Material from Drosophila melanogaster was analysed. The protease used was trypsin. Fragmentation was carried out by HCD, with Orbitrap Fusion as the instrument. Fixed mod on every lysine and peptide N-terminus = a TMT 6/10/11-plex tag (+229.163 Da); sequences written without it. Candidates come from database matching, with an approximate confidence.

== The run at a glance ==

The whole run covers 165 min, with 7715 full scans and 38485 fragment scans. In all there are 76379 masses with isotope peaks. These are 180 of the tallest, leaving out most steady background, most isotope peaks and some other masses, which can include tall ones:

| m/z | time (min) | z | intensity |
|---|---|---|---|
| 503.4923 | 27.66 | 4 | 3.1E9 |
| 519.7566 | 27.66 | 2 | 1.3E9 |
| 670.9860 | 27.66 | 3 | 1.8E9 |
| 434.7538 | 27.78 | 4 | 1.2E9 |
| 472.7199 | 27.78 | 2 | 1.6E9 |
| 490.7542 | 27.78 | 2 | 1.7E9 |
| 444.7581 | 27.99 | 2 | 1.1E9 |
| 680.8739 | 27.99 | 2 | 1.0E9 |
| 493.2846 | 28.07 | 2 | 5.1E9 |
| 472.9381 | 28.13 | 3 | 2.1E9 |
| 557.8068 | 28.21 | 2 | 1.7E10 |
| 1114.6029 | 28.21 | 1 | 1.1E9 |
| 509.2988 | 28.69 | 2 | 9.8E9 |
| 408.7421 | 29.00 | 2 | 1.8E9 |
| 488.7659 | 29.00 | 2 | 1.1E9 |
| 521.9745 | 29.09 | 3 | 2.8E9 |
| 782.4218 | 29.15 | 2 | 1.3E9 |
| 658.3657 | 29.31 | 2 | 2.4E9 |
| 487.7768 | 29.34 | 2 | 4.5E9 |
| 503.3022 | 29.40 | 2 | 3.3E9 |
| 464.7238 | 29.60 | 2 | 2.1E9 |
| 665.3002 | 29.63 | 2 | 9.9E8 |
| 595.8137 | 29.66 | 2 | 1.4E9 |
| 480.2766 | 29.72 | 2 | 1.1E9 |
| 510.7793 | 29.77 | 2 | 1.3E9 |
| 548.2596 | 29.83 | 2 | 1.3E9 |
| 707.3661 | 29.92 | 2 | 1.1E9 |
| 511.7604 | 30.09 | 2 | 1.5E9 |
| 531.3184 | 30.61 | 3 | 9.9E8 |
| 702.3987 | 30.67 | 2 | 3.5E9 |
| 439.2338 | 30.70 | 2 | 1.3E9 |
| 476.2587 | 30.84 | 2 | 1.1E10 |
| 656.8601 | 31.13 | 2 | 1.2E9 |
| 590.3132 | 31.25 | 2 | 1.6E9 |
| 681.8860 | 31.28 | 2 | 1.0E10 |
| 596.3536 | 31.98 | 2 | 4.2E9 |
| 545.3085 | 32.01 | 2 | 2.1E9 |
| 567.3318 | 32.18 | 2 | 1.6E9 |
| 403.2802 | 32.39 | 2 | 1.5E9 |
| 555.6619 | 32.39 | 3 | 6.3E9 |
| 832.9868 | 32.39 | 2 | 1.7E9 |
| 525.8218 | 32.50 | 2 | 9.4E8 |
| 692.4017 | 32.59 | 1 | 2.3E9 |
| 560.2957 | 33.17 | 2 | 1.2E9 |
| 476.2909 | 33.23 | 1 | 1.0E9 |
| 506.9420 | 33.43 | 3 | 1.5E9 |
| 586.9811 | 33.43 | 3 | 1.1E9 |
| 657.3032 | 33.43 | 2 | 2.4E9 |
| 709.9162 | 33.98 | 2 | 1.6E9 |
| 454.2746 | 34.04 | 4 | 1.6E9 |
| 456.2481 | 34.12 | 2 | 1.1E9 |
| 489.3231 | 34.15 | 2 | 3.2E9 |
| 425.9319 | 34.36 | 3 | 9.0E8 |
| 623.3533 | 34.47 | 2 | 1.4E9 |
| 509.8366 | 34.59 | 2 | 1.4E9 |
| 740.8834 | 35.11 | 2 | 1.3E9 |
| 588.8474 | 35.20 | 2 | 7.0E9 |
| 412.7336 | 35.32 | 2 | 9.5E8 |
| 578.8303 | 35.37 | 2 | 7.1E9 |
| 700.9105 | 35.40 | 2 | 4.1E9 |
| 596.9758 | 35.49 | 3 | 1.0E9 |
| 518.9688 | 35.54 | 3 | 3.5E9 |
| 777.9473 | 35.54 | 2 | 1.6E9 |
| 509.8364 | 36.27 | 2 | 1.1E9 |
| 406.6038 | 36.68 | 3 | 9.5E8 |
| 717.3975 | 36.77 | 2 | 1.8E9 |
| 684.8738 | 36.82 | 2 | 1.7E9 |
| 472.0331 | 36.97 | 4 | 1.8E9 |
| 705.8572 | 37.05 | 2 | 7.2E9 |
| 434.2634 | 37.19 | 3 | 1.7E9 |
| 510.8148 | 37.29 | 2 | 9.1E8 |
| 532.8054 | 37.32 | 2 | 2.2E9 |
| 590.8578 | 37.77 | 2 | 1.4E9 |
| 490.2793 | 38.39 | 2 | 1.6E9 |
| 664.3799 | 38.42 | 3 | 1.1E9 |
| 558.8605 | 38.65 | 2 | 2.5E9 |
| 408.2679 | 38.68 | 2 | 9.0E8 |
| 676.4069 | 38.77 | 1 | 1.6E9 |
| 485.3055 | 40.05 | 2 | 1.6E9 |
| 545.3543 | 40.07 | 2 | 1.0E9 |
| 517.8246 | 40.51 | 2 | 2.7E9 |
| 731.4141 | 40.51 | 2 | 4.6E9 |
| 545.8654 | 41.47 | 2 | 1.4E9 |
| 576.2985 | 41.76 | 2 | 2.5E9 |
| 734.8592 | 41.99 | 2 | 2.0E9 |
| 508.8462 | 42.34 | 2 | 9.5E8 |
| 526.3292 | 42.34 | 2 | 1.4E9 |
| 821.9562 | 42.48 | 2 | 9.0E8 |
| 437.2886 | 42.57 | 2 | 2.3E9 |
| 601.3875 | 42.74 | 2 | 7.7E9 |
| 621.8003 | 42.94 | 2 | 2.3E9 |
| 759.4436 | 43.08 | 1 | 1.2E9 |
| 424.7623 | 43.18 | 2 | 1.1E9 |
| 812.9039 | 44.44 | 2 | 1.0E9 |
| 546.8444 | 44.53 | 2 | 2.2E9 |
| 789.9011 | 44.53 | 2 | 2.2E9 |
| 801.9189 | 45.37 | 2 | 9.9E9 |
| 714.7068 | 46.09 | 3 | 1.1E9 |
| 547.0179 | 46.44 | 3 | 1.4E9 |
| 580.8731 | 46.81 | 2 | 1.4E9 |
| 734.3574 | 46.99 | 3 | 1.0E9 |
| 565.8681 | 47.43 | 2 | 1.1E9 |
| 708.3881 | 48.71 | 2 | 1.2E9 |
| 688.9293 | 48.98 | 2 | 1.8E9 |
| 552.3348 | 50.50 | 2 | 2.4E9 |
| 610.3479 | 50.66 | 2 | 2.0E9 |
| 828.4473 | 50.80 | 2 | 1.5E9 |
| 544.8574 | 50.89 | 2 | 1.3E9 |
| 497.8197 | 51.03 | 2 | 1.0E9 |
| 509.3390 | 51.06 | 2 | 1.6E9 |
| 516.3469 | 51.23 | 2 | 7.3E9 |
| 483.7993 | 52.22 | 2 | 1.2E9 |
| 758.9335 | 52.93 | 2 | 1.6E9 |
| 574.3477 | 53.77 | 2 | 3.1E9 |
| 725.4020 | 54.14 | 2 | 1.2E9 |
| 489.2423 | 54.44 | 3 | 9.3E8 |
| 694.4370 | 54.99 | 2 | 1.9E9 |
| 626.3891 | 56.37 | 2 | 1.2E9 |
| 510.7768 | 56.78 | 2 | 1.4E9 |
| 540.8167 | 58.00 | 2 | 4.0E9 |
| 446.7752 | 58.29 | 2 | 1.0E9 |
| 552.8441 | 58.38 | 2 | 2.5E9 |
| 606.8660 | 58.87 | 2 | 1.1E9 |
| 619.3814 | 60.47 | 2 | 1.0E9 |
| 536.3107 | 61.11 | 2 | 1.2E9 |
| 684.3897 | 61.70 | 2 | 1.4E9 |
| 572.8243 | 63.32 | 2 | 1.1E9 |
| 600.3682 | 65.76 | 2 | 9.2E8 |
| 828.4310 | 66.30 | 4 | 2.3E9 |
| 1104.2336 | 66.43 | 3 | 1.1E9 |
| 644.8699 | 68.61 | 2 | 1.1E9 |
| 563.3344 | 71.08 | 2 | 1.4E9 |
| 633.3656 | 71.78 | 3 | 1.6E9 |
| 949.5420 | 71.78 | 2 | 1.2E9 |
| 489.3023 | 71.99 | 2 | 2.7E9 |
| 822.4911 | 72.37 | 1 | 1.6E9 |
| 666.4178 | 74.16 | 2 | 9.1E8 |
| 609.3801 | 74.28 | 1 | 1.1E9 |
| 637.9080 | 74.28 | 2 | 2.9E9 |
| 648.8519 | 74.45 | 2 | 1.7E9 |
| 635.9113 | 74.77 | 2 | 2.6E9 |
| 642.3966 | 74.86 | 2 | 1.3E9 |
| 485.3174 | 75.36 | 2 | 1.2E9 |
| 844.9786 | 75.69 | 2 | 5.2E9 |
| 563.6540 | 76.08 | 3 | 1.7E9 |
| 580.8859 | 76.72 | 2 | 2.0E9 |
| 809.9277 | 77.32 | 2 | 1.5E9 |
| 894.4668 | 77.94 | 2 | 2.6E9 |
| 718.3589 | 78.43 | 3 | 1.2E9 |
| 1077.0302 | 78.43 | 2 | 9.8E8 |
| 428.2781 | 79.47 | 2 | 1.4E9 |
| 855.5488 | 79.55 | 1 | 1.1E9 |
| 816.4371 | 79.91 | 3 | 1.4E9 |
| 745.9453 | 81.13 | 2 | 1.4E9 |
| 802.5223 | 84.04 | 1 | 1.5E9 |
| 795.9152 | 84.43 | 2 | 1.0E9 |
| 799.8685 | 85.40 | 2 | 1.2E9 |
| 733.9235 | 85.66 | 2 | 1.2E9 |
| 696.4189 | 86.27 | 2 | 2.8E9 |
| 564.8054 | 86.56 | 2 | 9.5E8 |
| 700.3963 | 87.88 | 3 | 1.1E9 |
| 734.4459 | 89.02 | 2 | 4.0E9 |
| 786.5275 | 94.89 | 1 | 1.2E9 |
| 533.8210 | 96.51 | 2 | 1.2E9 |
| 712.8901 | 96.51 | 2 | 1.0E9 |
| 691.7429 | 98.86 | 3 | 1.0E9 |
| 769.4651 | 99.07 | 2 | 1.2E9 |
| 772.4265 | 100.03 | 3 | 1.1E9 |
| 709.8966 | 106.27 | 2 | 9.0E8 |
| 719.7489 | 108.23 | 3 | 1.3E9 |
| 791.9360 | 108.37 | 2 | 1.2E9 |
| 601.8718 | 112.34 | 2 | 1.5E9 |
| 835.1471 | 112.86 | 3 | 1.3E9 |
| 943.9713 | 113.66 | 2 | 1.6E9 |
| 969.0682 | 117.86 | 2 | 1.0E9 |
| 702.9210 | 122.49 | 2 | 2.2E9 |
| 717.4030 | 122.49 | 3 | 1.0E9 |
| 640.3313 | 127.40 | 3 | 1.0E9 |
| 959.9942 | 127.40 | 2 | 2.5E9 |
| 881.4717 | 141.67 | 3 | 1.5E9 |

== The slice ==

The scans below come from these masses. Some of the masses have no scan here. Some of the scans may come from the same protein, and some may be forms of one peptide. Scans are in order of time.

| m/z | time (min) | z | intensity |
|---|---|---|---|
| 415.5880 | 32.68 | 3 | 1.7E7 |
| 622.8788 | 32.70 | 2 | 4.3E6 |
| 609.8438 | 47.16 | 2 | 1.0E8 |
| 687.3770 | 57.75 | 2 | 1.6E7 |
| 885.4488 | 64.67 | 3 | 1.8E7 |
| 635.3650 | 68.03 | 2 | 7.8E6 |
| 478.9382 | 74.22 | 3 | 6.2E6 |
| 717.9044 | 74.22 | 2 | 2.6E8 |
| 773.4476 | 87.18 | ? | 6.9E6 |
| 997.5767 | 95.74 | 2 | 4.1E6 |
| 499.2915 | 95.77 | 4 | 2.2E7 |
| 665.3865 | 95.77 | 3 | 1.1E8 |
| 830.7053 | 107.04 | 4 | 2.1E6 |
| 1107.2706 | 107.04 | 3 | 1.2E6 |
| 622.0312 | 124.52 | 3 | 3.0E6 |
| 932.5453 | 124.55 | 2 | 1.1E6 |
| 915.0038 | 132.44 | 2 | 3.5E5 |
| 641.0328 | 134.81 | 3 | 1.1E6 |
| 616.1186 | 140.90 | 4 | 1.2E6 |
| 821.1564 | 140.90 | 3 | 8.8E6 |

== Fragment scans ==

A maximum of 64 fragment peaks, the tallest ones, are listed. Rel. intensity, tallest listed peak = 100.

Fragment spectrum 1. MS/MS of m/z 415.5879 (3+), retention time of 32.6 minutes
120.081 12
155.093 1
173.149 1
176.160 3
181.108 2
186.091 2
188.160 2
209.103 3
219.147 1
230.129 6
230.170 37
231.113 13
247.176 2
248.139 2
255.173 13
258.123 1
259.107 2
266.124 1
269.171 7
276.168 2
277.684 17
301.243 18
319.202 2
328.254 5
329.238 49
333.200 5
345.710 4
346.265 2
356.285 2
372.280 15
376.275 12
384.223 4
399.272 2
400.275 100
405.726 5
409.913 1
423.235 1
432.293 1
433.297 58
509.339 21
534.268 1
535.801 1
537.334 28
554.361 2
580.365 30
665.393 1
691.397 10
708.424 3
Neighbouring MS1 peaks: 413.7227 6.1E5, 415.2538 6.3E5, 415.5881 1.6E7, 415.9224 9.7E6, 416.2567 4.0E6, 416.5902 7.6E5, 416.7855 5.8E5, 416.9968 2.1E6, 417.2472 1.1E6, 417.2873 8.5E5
Proposed peptides:
#1 VAHQFGK 99%
From: IP04962p (Q29QI8)
Explained peaks: 376.28 [y1], 433.30 [y2], 580.37 [y3], 708.42 [y4], 329.24 [b1], 400.28 [b2], 537.33 [b3], 269.17 [b3 2+], 665.39 [b4], 333.20 [b4 2+], 691.40 [y4-NH3], 301.24 [a1], 372.28 [a2], 509.34 [a3], 409.91 [precursor-NH3 3+], 181.11 [int AH-CO], 209.10 [int AH], 266.12 [int HQ], 120.08 [imm. F], 230.17 [tag ion]

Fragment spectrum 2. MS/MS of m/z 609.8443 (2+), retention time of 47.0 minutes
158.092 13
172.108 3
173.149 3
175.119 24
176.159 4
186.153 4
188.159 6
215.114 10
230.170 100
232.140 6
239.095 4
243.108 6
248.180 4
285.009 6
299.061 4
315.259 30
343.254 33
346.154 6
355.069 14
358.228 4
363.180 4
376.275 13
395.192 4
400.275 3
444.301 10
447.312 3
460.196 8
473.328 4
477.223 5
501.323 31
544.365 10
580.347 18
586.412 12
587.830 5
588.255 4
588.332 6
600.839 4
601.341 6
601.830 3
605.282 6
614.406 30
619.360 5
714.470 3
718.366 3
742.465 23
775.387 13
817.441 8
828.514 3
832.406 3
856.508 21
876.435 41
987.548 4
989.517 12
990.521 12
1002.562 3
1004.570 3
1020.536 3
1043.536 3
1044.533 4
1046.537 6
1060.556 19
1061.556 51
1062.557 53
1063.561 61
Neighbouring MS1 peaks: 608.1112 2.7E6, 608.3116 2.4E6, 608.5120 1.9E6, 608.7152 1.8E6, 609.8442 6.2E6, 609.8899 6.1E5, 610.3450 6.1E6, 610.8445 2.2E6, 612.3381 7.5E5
Proposed peptides:
#1 ITGIQNMGR 99%
From: T-complex protein 1 subunit delta (CCT4, Q9VK69)
Explained peaks: 175.12 [y1], 232.14 [y2], 363.18 [y3], 477.22 [y4], 605.28 [y5], 718.37 [y6], 775.39 [y7], 876.44 [y8], 343.25 [b1], 444.30 [b2], 501.32 [b3], 614.41 [b4], 742.47 [b5], 856.51 [b6], 987.55 [b7], 158.09 [y1-NH3], 215.11 [y2-NH3], 346.15 [y3-NH3], 460.20 [y4-NH3], 588.26 [y5-NH3], 315.26 [a1], 473.33 [a3], 586.41 [a4], 714.47 [a5], 828.51 [a6], 600.84 [precursor-H2O 2+], 243.11 [int QN], 230.17 [tag ion], 601.34 [precursor-H2O 2+ iso1]

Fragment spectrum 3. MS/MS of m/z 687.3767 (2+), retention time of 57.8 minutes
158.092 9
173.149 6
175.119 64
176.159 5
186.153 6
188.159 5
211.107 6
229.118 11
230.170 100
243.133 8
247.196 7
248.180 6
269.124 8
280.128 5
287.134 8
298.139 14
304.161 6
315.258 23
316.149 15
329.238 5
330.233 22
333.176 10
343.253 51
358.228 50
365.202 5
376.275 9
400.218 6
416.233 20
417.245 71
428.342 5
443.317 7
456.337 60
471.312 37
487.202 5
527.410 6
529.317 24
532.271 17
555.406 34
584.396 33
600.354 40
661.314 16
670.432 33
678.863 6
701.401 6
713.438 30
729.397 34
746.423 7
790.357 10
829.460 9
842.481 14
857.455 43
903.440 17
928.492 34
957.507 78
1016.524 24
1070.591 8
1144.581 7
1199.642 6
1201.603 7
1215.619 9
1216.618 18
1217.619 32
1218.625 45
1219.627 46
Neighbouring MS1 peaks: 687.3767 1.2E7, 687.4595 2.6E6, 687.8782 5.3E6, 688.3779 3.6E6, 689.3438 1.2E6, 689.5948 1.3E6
Proposed peptides:
#1 QLIEEDLER 60%
#2 QLIEEDELR 15%
Explained peaks, assuming the first: 175.12 [y1], 304.16 [y2], 417.25 [y3], 532.27 [y4], 661.31 [y5], 790.36 [y6], 903.44 [y7], 1016.52 [y8], 358.23 [b1], 471.31 [b2], 584.40 [b3], 713.44 [b4], 842.48 [b5], 957.51 [b6], 1070.59 [b7], 1199.64 [b8], 158.09 [y1-NH3], 287.13 [y2-NH3], 400.22 [y3-NH3], 330.23 [a1], 443.32 [a2], 678.86 [precursor-NH3 2+], 487.20 [int IEED], 230.17 [tag ion]

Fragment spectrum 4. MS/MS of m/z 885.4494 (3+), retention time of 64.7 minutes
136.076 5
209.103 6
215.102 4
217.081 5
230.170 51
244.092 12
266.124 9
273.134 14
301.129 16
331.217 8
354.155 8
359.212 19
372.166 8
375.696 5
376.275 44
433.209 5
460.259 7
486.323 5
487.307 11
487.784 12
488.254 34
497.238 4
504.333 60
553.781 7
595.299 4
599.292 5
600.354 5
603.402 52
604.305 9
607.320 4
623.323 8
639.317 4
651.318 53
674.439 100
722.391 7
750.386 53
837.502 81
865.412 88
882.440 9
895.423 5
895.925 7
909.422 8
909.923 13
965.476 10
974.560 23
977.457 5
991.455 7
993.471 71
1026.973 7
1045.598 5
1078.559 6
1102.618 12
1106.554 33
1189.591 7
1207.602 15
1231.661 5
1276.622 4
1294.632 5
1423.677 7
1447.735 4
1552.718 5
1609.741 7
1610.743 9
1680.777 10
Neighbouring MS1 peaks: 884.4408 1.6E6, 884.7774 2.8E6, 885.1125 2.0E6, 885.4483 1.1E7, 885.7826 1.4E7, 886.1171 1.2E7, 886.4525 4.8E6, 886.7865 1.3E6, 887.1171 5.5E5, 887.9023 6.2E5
Proposed peptides:
#1 EEYVDQLTSEEGAHYAVQK 99%
From: GH28815p (CG18238, Q6NL44)
Explained peaks: 376.28 [y1], 504.33 [y2], 603.40 [y3], 674.44 [y4], 837.50 [y5], 974.56 [y6], 487.78 [y6 2+], 1045.60 [y7], 1102.62 [y8], 1231.66 [y9], 1447.74 [y11], 359.21 [b1], 488.25 [b2], 651.32 [b3], 750.39 [b4], 865.41 [b5], 993.47 [b6], 1106.55 [b7], 1207.60 [b8], 1294.63 [b9], 1423.68 [b10], 1552.72 [b11], 1609.74 [b12], 1680.78 [b13], 909.42 [b14 2+], 486.32 [y2-H2O], 487.31 [y2-NH3], 1189.59 [b8-H2O], 1276.62 [b9-H2O], 331.22 [a1], 460.26 [a2], 623.32 [a3], 722.39 [a4], 965.48 [a6], 1078.56 [a7], 209.10 [int AH], 215.10 [int VD], 217.08 [int SE], 244.09 [int DQ], 266.12 [int GAH], 273.13 [int HY-CO], 301.13 [int HY], 372.17 [int AHY], 136.08 [imm. Y], 230.17 [tag ion], 909.92 [b14 2+ iso1], 1610.74 [b12 iso1]

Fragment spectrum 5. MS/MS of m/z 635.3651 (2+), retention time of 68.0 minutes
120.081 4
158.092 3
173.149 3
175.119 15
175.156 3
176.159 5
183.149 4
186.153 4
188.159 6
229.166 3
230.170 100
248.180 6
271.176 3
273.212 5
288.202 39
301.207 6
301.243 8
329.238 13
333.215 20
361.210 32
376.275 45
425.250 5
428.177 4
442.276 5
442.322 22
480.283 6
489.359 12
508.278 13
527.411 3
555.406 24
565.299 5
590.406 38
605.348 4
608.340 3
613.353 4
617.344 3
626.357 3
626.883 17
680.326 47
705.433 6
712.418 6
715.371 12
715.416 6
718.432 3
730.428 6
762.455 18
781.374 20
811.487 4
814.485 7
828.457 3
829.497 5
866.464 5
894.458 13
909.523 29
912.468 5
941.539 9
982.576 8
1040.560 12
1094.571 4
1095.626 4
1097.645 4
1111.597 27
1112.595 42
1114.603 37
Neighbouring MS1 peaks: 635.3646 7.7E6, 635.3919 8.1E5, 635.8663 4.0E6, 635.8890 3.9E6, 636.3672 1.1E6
Proposed peptides:
#1 MFGDTIK 99%
From: Insulin receptor substrate 53 kDa, isoform A (IRSp53, Q8IQE6)
Explained peaks: 376.28 [y1], 489.36 [y2], 590.41 [y3], 705.43 [y4], 762.46 [y5], 909.52 [y6], 361.21 [b1], 508.28 [b2], 565.30 [b3], 680.33 [b4], 781.37 [b5], 894.46 [b6], 333.22 [a1], 480.28 [a2], 866.46 [a6], 626.36 [precursor-H2O 2+], 120.08 [imm. F], 230.17 [tag ion]

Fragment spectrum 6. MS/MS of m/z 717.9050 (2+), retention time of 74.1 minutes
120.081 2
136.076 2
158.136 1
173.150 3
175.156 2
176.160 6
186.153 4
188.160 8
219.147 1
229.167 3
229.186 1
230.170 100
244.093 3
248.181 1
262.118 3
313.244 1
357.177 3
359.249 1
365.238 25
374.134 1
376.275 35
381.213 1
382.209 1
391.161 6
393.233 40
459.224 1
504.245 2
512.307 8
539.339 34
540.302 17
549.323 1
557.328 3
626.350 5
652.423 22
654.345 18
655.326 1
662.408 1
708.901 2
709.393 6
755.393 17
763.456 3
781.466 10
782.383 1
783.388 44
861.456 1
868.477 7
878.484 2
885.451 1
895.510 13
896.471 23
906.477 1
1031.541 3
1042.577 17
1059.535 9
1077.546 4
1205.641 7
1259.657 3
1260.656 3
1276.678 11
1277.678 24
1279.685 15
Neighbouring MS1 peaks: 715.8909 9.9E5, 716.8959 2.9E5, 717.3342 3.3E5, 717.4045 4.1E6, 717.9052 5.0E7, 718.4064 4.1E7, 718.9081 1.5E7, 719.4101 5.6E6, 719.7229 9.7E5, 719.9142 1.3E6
Proposed peptides:
#1 YFNELYK 99%
From: SD01848p (CPT2, Q8MQY1)
Explained peaks: 376.28 [y1], 539.34 [y2], 652.42 [y3], 781.47 [y4], 895.51 [y5], 1042.58 [y6], 393.23 [b1], 540.30 [b2], 654.35 [b3], 783.39 [b4], 896.47 [b5], 1059.54 [b6], 359.25 [y1-NH3], 763.46 [y4-H2O], 878.48 [y5-NH3], 365.24 [a1], 512.31 [a2], 626.35 [a3], 755.39 [a4], 868.48 [a5], 1031.54 [a6], 708.90 [precursor-H2O 2+], 709.39 [precursor-NH3 2+], 244.09 [int NE], 262.12 [int FN], 357.18 [int NEL], 391.16 [int FNE], 504.25 [int FNEL], 120.08 [imm. F], 136.08 [imm. Y], 230.17 [tag ion]

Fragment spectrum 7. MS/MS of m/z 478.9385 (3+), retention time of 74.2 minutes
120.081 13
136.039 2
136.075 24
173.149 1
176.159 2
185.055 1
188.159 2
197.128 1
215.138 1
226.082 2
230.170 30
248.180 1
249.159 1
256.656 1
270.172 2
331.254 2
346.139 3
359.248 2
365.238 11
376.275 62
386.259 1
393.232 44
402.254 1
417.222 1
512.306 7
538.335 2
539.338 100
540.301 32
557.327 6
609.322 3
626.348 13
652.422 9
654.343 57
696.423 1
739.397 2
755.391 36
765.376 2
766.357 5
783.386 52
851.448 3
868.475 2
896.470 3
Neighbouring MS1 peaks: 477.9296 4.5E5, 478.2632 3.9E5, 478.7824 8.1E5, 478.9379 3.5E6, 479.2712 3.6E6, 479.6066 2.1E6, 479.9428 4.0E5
The same neutral mass as scan 6, in a different charge state and at about the same time. The peaks in common include that scan's b1, b2, b3, b4, b5, y1, y2 and y3.
Proposed peptides:
#1 YFNELYK 99%
From: SD01848p (CPT2, Q8MQY1)
Explained peaks: 376.28 [y1], 539.34 [y2], 270.17 [y2 2+], 652.42 [y3], 393.23 [b1], 540.30 [b2], 654.34 [b3], 783.39 [b4], 896.47 [b5], 359.25 [y1-NH3], 765.38 [b4-H2O], 766.36 [b4-NH3], 365.24 [a1], 512.31 [a2], 626.35 [a3], 755.39 [a4], 868.48 [a5], 120.08 [imm. F], 136.08 [imm. Y], 230.17 [tag ion]

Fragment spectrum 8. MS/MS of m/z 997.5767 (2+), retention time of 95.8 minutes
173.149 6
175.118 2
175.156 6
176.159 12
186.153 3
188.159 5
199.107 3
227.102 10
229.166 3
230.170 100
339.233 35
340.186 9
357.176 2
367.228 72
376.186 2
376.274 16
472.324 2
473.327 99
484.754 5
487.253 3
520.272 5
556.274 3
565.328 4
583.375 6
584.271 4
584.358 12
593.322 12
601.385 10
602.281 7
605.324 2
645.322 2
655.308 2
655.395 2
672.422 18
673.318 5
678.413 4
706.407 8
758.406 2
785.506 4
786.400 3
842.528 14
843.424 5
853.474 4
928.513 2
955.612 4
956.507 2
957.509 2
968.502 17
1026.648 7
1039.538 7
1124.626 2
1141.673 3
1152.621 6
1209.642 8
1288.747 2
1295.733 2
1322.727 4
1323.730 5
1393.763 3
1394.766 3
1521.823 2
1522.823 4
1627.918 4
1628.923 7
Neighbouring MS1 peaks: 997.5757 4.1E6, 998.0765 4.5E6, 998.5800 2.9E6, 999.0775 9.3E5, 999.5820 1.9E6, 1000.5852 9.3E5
Proposed peptides:
#1 HPELFDALGIAQPK 99%
From: 26S proteasome regulatory subunit 8 (Rpt6, O18413)
Explained peaks: 376.27 [y1], 473.33 [y2], 601.39 [y3], 672.42 [y4], 785.51 [y5], 842.53 [y6], 955.61 [y7], 1026.65 [y8], 1141.67 [y9], 1288.75 [y10], 1627.92 [y13], 367.23 [b1], 593.32 [b3], 706.41 [b4], 853.47 [b5], 968.50 [b6], 1039.54 [b7], 520.27 [b7 2+], 1152.62 [b8], 1209.64 [b9], 605.32 [b9 2+], 1322.73 [b10], 1393.76 [b11], 1521.82 [b12], 583.38 [y3-H2O], 584.36 [y3-NH3], 655.40 [y4-NH3], 339.23 [a1], 565.33 [a3], 678.41 [a4], 1124.63 [a8], 199.11 [int PE-CO], 227.10 [int PE], 340.19 [int PEL], 357.18 [int DALG], 376.19 [int LFD], 487.25 [int PELF], 602.28 [int PELFD], 673.32 [int PELFDA], 230.17 [tag ion], 1323.73 [b10 iso1], 1394.77 [b11 iso1], 1628.92 [y13 iso1]

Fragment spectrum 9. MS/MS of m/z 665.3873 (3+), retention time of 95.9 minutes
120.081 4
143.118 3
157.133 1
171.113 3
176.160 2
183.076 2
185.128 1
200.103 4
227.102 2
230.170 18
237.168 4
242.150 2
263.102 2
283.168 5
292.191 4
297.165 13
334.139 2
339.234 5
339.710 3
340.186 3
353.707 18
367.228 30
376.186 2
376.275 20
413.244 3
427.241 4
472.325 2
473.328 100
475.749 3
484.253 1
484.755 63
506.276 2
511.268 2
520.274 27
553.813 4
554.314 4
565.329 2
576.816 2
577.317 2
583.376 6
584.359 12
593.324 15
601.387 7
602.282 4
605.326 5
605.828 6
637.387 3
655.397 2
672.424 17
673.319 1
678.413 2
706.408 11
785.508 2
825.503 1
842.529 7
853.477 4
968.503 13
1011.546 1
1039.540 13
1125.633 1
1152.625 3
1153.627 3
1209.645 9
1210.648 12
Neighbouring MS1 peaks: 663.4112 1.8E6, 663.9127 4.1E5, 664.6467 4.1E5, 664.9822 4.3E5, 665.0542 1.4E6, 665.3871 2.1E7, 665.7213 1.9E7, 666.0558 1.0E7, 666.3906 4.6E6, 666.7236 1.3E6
Same neutral mass as scan 8, in a different charge state and at about the same time. Shared peaks include scan 8's b9, b9 2+, y1, y2, y3, y4, y5 and y6.
Proposed peptides:
#1 HPELFDALGIAQPK 99%
From: 26S proteasome regulatory subunit 8 (Rpt6, O18413)
Explained peaks: 376.28 [y1], 473.33 [y2], 237.17 [y2 2+], 601.39 [y3], 672.42 [y4], 785.51 [y5], 842.53 [y6], 367.23 [b1], 593.32 [b3], 297.17 [b3 2+], 706.41 [b4], 353.71 [b4 2+], 853.48 [b5], 427.24 [b5 2+], 968.50 [b6], 484.76 [b6 2+], 1039.54 [b7], 520.27 [b7 2+], 1152.63 [b8], 576.82 [b8 2+], 1209.65 [b9], 605.33 [b9 2+], 583.38 [y3-H2O], 584.36 [y3-NH3], 655.40 [y4-NH3], 825.50 [y6-NH3], 475.75 [b6-H2O 2+], 511.27 [b7-H2O 2+], 339.23 [a1], 565.33 [a3], 678.41 [a4], 1011.55 [a7], 143.12 [int LG-CO], 157.13 [int AL-CO], 171.11 [int LG], 185.13 [int AL], 200.10 [int AQ], 227.10 [int PE], 242.15 [int ALG], 263.10 [int FD], 334.14 [int FDA], 340.19 [int PEL], 376.19 [int LFD], 602.28 [int PELFD], 673.32 [int PELFDA], 120.08 [imm. F], 230.17 [tag ion], 577.32 [b8 2+ iso1], 605.83 [b9 2+ iso1], 1153.63 [b8 iso1], 1210.65 [b9 iso1]

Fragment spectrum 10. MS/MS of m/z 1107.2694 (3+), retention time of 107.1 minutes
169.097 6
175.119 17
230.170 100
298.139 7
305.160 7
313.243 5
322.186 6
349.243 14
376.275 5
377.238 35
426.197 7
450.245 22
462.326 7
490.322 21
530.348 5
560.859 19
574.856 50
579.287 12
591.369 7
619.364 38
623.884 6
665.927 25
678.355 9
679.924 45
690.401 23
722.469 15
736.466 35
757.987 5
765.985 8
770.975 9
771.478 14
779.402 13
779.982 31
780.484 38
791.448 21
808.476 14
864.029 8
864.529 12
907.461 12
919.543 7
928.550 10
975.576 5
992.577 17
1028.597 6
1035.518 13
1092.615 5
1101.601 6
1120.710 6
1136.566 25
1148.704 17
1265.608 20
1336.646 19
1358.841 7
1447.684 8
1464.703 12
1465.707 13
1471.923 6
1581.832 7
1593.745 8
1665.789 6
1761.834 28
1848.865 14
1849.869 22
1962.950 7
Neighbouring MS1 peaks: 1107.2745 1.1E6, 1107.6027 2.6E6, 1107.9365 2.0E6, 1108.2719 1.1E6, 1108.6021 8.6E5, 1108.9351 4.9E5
Proposed peptides:
#1 FLEATKPLLSPAEQAETQQTVEQFR 99%
From: SD01848p (CPT2, Q8MQY1)
Explained peaks: 175.12 [y1], 322.19 [y2], 450.25 [y3], 579.29 [y4], 678.36 [y5], 779.40 [y6], 907.46 [y7], 1035.52 [y8], 1136.57 [y9], 1265.61 [y10], 1336.65 [y11], 1464.70 [y12], 1593.75 [y13], 1761.83 [y15], 1848.87 [y16], 377.24 [b1], 490.32 [b2], 619.36 [b3], 690.40 [b4], 791.45 [b5], 1148.70 [b6], 574.86 [b6 2+], 1358.84 [b8], 679.92 [b8 2+], 1471.92 [b9], 736.47 [b9 2+], 779.98 [b10 2+], 864.03 [b12 2+], 928.55 [b13 2+], 992.58 [b14 2+], 1092.62 [b16 2+], 305.16 [y2-NH3], 1447.68 [y12-NH3], 770.98 [b10-H2O 2+], 919.54 [b13-H2O 2+], 349.24 [a1], 462.33 [a2], 591.37 [a3], 1120.71 [a6], 1101.60 [precursor-NH3 3+], 169.10 [int PA], 298.14 [int PAE], 426.20 [int PAEQ], 530.35 [int ATK], 230.17 [tag ion], 771.48 [b10-H2O 2+ iso1], 780.48 [b10 2+ iso1], 864.53 [b12 2+ iso1], 1465.71 [y12 iso1], 1849.87 [y16 iso1]

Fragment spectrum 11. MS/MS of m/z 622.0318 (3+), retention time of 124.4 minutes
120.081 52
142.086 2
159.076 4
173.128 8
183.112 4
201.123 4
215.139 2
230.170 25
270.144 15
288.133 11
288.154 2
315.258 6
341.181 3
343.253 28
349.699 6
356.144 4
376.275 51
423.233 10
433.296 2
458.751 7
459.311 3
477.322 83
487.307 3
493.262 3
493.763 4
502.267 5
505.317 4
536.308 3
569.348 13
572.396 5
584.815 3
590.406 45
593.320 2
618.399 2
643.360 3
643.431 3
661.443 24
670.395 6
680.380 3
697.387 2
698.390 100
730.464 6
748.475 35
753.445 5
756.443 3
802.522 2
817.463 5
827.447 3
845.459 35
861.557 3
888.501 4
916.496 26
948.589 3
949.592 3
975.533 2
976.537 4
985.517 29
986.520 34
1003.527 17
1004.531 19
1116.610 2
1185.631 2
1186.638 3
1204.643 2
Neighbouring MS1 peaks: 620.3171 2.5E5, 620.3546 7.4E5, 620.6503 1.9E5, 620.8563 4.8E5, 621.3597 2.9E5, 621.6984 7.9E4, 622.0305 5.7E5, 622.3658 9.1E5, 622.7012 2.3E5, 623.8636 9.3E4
Proposed peptides:
#1 LPEEFASLSALTK 99%
From: FI16115p1 (Sclp, H0RNK3)
Explained peaks: 376.28 [y1], 477.32 [y2], 590.41 [y3], 661.44 [y4], 748.48 [y5], 861.56 [y6], 948.59 [y7], 343.25 [b1], 569.35 [b3], 698.39 [b4], 845.46 [b5], 916.50 [b6], 1003.53 [b7], 1116.61 [b8], 459.31 [y2-H2O], 572.40 [y3-H2O], 643.43 [y4-H2O], 730.46 [y5-H2O], 680.38 [b4-H2O], 827.45 [b5-H2O], 985.52 [b7-H2O], 1185.63 [b9-H2O], 315.26 [a1], 670.40 [a4], 817.46 [a5], 888.50 [a6], 975.53 [a7], 159.08 [int AS], 173.13 [int SL-CO], 183.11 [int SL-H2O], 201.12 [int SL], 215.14 [int LT], 270.14 [int SLS-H2O], 288.15 [int SLS], 356.14 [int PEE], 120.08 [imm. F], 230.17 [tag ion], 949.59 [y7 iso1], 986.52 [b7-H2O iso1], 1004.53 [b7 iso1], 1186.64 [b9-H2O iso1]

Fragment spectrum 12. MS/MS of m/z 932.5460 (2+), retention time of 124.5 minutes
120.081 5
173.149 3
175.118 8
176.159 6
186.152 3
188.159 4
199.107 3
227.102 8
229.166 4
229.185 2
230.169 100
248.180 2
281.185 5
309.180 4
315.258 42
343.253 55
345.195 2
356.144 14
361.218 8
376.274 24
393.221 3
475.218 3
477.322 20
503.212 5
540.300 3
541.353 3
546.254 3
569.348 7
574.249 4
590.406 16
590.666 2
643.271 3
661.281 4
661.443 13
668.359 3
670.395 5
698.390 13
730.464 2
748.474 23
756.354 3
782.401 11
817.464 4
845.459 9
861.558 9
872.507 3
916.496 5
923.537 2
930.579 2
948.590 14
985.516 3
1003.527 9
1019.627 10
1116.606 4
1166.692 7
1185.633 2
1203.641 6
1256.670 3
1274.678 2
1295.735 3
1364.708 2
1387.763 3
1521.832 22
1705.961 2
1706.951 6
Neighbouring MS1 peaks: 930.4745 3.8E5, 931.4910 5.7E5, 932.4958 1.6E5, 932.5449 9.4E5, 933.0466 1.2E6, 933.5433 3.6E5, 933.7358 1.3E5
Same neutral mass as scan 11, in a different charge state and at about the same time. Recurring here: scan 11's b8, y1, y2, y3, y4, y5, y6 and y7.
Proposed peptides:
#1 LPEEFASLSALTK 99%
From: FI16115p1 (Sclp, H0RNK3)
Explained peaks: 376.27 [y1], 477.32 [y2], 590.41 [y3], 661.44 [y4], 748.47 [y5], 861.56 [y6], 948.59 [y7], 1019.63 [y8], 1166.69 [y9], 1295.74 [y10], 1521.83 [y12], 343.25 [b1], 569.35 [b3], 698.39 [b4], 845.46 [b5], 916.50 [b6], 1003.53 [b7], 1116.61 [b8], 1203.64 [b9], 1274.68 [b10], 1387.76 [b11], 730.46 [y5-H2O], 930.58 [y7-H2O], 985.52 [b7-H2O], 1185.63 [b9-H2O], 1256.67 [b10-H2O], 315.26 [a1], 541.35 [a3], 670.40 [a4], 817.46 [a5], 923.54 [precursor-H2O 2+], 199.11 [int PE-CO], 227.10 [int PE], 356.14 [int PEE], 503.21 [int PEEF], 574.25 [int PEEFA], 661.28 [int PEEFAS], 120.08 [imm. F], 230.17 [tag ion]

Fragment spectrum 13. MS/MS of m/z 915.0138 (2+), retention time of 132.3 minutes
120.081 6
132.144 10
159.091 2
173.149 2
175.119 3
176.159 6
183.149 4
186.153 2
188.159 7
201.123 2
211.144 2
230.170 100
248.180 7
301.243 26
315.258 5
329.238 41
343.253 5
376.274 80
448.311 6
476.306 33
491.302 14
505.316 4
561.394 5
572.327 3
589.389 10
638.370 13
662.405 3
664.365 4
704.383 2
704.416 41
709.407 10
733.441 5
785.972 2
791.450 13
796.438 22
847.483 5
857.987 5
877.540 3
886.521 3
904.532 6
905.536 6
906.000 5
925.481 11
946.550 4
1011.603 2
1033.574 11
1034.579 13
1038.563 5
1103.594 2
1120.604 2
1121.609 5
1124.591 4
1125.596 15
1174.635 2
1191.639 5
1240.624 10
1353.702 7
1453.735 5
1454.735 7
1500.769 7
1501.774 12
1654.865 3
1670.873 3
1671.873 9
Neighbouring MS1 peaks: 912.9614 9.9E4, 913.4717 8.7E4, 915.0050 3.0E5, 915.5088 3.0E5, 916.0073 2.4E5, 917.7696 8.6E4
Proposed peptides:
#1 VFIDSLESAFDK 90%
From: SD01848p (CPT2, Q8MQY1)
Explained peaks: 376.27 [y1], 491.30 [y2], 638.37 [y3], 709.41 [y4], 796.44 [y5], 925.48 [y6], 1038.56 [y7], 1125.60 [y8], 1240.62 [y9], 1353.70 [y10], 1500.77 [y11], 329.24 [b1], 476.31 [b2], 589.39 [b3], 704.42 [b4], 791.45 [b5], 904.53 [b6], 1033.57 [b7], 1120.60 [b8], 1191.64 [b9], 1453.74 [b11], 886.52 [b6-H2O], 301.24 [a1], 448.31 [a2], 561.39 [a3], 906.00 [precursor-H2O 2+], 201.12 [int SL], 120.08 [imm. F], 230.17 [tag ion], 905.54 [b6 iso1], 1034.58 [b7 iso1], 1454.74 [b11 iso1], 1501.77 [y11 iso1]

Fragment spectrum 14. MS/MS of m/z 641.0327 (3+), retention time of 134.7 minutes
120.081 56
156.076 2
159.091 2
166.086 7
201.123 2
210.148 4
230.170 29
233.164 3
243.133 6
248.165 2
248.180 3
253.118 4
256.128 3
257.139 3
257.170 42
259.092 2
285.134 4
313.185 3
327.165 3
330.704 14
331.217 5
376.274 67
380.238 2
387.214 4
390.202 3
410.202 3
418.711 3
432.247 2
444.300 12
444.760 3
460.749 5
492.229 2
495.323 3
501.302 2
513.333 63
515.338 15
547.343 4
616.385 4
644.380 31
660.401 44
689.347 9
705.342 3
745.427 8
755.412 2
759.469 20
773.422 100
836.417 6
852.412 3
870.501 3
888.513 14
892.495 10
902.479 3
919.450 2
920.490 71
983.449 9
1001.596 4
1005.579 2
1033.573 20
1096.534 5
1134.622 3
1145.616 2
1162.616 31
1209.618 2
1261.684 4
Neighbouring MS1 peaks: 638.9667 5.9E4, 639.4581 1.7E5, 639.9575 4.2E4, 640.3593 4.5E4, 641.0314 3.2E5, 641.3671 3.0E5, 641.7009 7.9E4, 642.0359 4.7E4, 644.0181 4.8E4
Proposed peptides:
#1 TIAEEFLEVFHK 99%
From: Uncharacterized protein, isoform B (Dmel\CG7460, Q9VVK1)
Explained peaks: 376.27 [y1], 513.33 [y2], 257.17 [y2 2+], 660.40 [y3], 330.70 [y3 2+], 759.47 [y4], 380.24 [y4 2+], 888.51 [y5], 444.76 [y5 2+], 1001.60 [y6], 501.30 [y6 2+], 331.22 [b1], 444.30 [b2], 515.34 [b3], 644.38 [b4], 773.42 [b5], 920.49 [b6], 1033.57 [b7], 1162.62 [b8], 1261.68 [b9], 495.32 [y2-H2O], 870.50 [y5-H2O], 755.41 [b5-H2O], 902.48 [b6-H2O], 616.39 [a4], 745.43 [a5], 892.50 [a6], 1005.58 [a7], 1134.62 [a8], 243.13 [int LE], 257.14 [int FH-CO], 259.09 [int EE], 285.13 [int FH], 390.20 [int EFL], 120.08 [imm. F], 230.17 [tag ion]

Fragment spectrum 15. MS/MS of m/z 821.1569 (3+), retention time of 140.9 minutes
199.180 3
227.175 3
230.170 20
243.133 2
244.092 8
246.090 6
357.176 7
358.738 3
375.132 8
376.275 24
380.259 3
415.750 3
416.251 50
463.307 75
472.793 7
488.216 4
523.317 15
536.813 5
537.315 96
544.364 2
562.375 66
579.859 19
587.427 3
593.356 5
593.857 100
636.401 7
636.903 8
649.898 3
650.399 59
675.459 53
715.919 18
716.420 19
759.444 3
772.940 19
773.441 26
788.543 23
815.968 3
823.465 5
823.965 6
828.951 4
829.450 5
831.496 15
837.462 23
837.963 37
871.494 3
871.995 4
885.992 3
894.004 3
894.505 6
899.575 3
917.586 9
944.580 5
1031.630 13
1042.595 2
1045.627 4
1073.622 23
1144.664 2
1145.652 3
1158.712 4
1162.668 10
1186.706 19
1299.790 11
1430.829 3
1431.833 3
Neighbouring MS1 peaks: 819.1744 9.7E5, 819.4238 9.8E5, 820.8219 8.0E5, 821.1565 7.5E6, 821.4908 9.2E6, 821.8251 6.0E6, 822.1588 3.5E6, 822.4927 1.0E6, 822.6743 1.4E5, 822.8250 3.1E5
Proposed peptides:
#1 KEDIELIMNELLVSK 99%
From: GEO07882p1 (dHYPK, Q9VFN9)
Explained peaks: 376.28 [y1], 463.31 [y2], 562.38 [y3], 675.46 [y4], 788.54 [y5], 917.59 [y6], 1031.63 [y7], 1162.67 [y8], 759.44 [y11 2+], 587.43 [b1], 358.74 [b2 2+], 831.50 [b3], 416.25 [b3 2+], 944.58 [b4], 472.79 [b4 2+], 1073.62 [b5], 537.32 [b5 2+], 1186.71 [b6], 593.86 [b6 2+], 1299.79 [b7], 650.40 [b7 2+], 1430.83 [b8], 715.92 [b8 2+], 772.94 [b9 2+], 837.46 [b10 2+], 894.00 [b11 2+], 544.36 [y3-H2O], 899.58 [y6-H2O], 1144.66 [y8-H2O], 828.95 [b10-NH3 2+], 1045.63 [a5], 1158.71 [a6], 199.18 [int LI-CO], 227.18 [int LI], 243.13 [int IE], 244.09 [int NE], 246.09 [int MN], 357.18 [int NEL], 375.13 [int MNE], 488.22 [int IMNE], 230.17 [tag ion], 716.42 [b8 2+ iso1], 773.44 [b9 2+ iso1], 829.45 [b10-NH3 2+ iso1], 837.96 [b10 2+ iso1], 894.51 [b11 2+ iso1], 1431.83 [b8 iso1]

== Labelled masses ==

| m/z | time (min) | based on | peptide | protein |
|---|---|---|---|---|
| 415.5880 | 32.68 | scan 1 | VAHQFGK | IP04962p (Q29QI8) |
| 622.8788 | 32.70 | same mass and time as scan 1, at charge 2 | VAHQFGK | IP04962p (Q29QI8) |
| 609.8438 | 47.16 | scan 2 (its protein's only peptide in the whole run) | ITGIQNMGR | CCT4 (rests on one peptide) |
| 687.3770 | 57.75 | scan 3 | QLIEEDLER (uncertain) | - |
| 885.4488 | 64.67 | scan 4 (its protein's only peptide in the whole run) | EEYVDQLTSEEGAHYAVQK | GH28815p (Q6NL44) (rests on one peptide) |
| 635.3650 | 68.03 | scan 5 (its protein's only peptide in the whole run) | MFGDTIK | IRSp53 (rests on one peptide) |
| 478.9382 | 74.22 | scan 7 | YFNELYK | CPT2 |
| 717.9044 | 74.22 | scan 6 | YFNELYK | CPT2 |
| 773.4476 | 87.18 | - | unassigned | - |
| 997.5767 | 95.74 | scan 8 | HPELFDALGIAQPK | Rpt6 |
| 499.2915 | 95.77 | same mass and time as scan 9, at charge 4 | HPELFDALGIAQPK | Rpt6 |
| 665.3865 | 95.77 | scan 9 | HPELFDALGIAQPK | Rpt6 |
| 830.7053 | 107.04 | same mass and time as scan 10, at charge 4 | FLEATKPLLSPAEQAETQQTVEQFR | CPT2 |
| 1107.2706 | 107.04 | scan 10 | FLEATKPLLSPAEQAETQQTVEQFR | CPT2 |
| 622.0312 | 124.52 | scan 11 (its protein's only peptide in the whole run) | LPEEFASLSALTK | Sclp (rests on one peptide) |
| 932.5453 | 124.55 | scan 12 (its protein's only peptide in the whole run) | LPEEFASLSALTK | Sclp (rests on one peptide) |
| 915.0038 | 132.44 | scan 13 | VFIDSLESAFDK | CPT2 |
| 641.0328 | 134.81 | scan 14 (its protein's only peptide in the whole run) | TIAEEFLEVFHK | Uncharacterized protein, isoform B (Q9VVK1) (rests on one peptide) |
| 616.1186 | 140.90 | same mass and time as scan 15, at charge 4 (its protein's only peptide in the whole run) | KEDIELIMNELLVSK | dHYPK (rests on one peptide) |
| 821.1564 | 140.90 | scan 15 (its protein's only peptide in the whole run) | KEDIELIMNELLVSK | dHYPK (rests on one peptide) |

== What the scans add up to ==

- Scans 6, 7, 10 and 13: 3 peptides of SD01848p (CPT2, Q8MQY1). These scans cover residues 89-113, 417-423 and 672-683 of its 696 residues.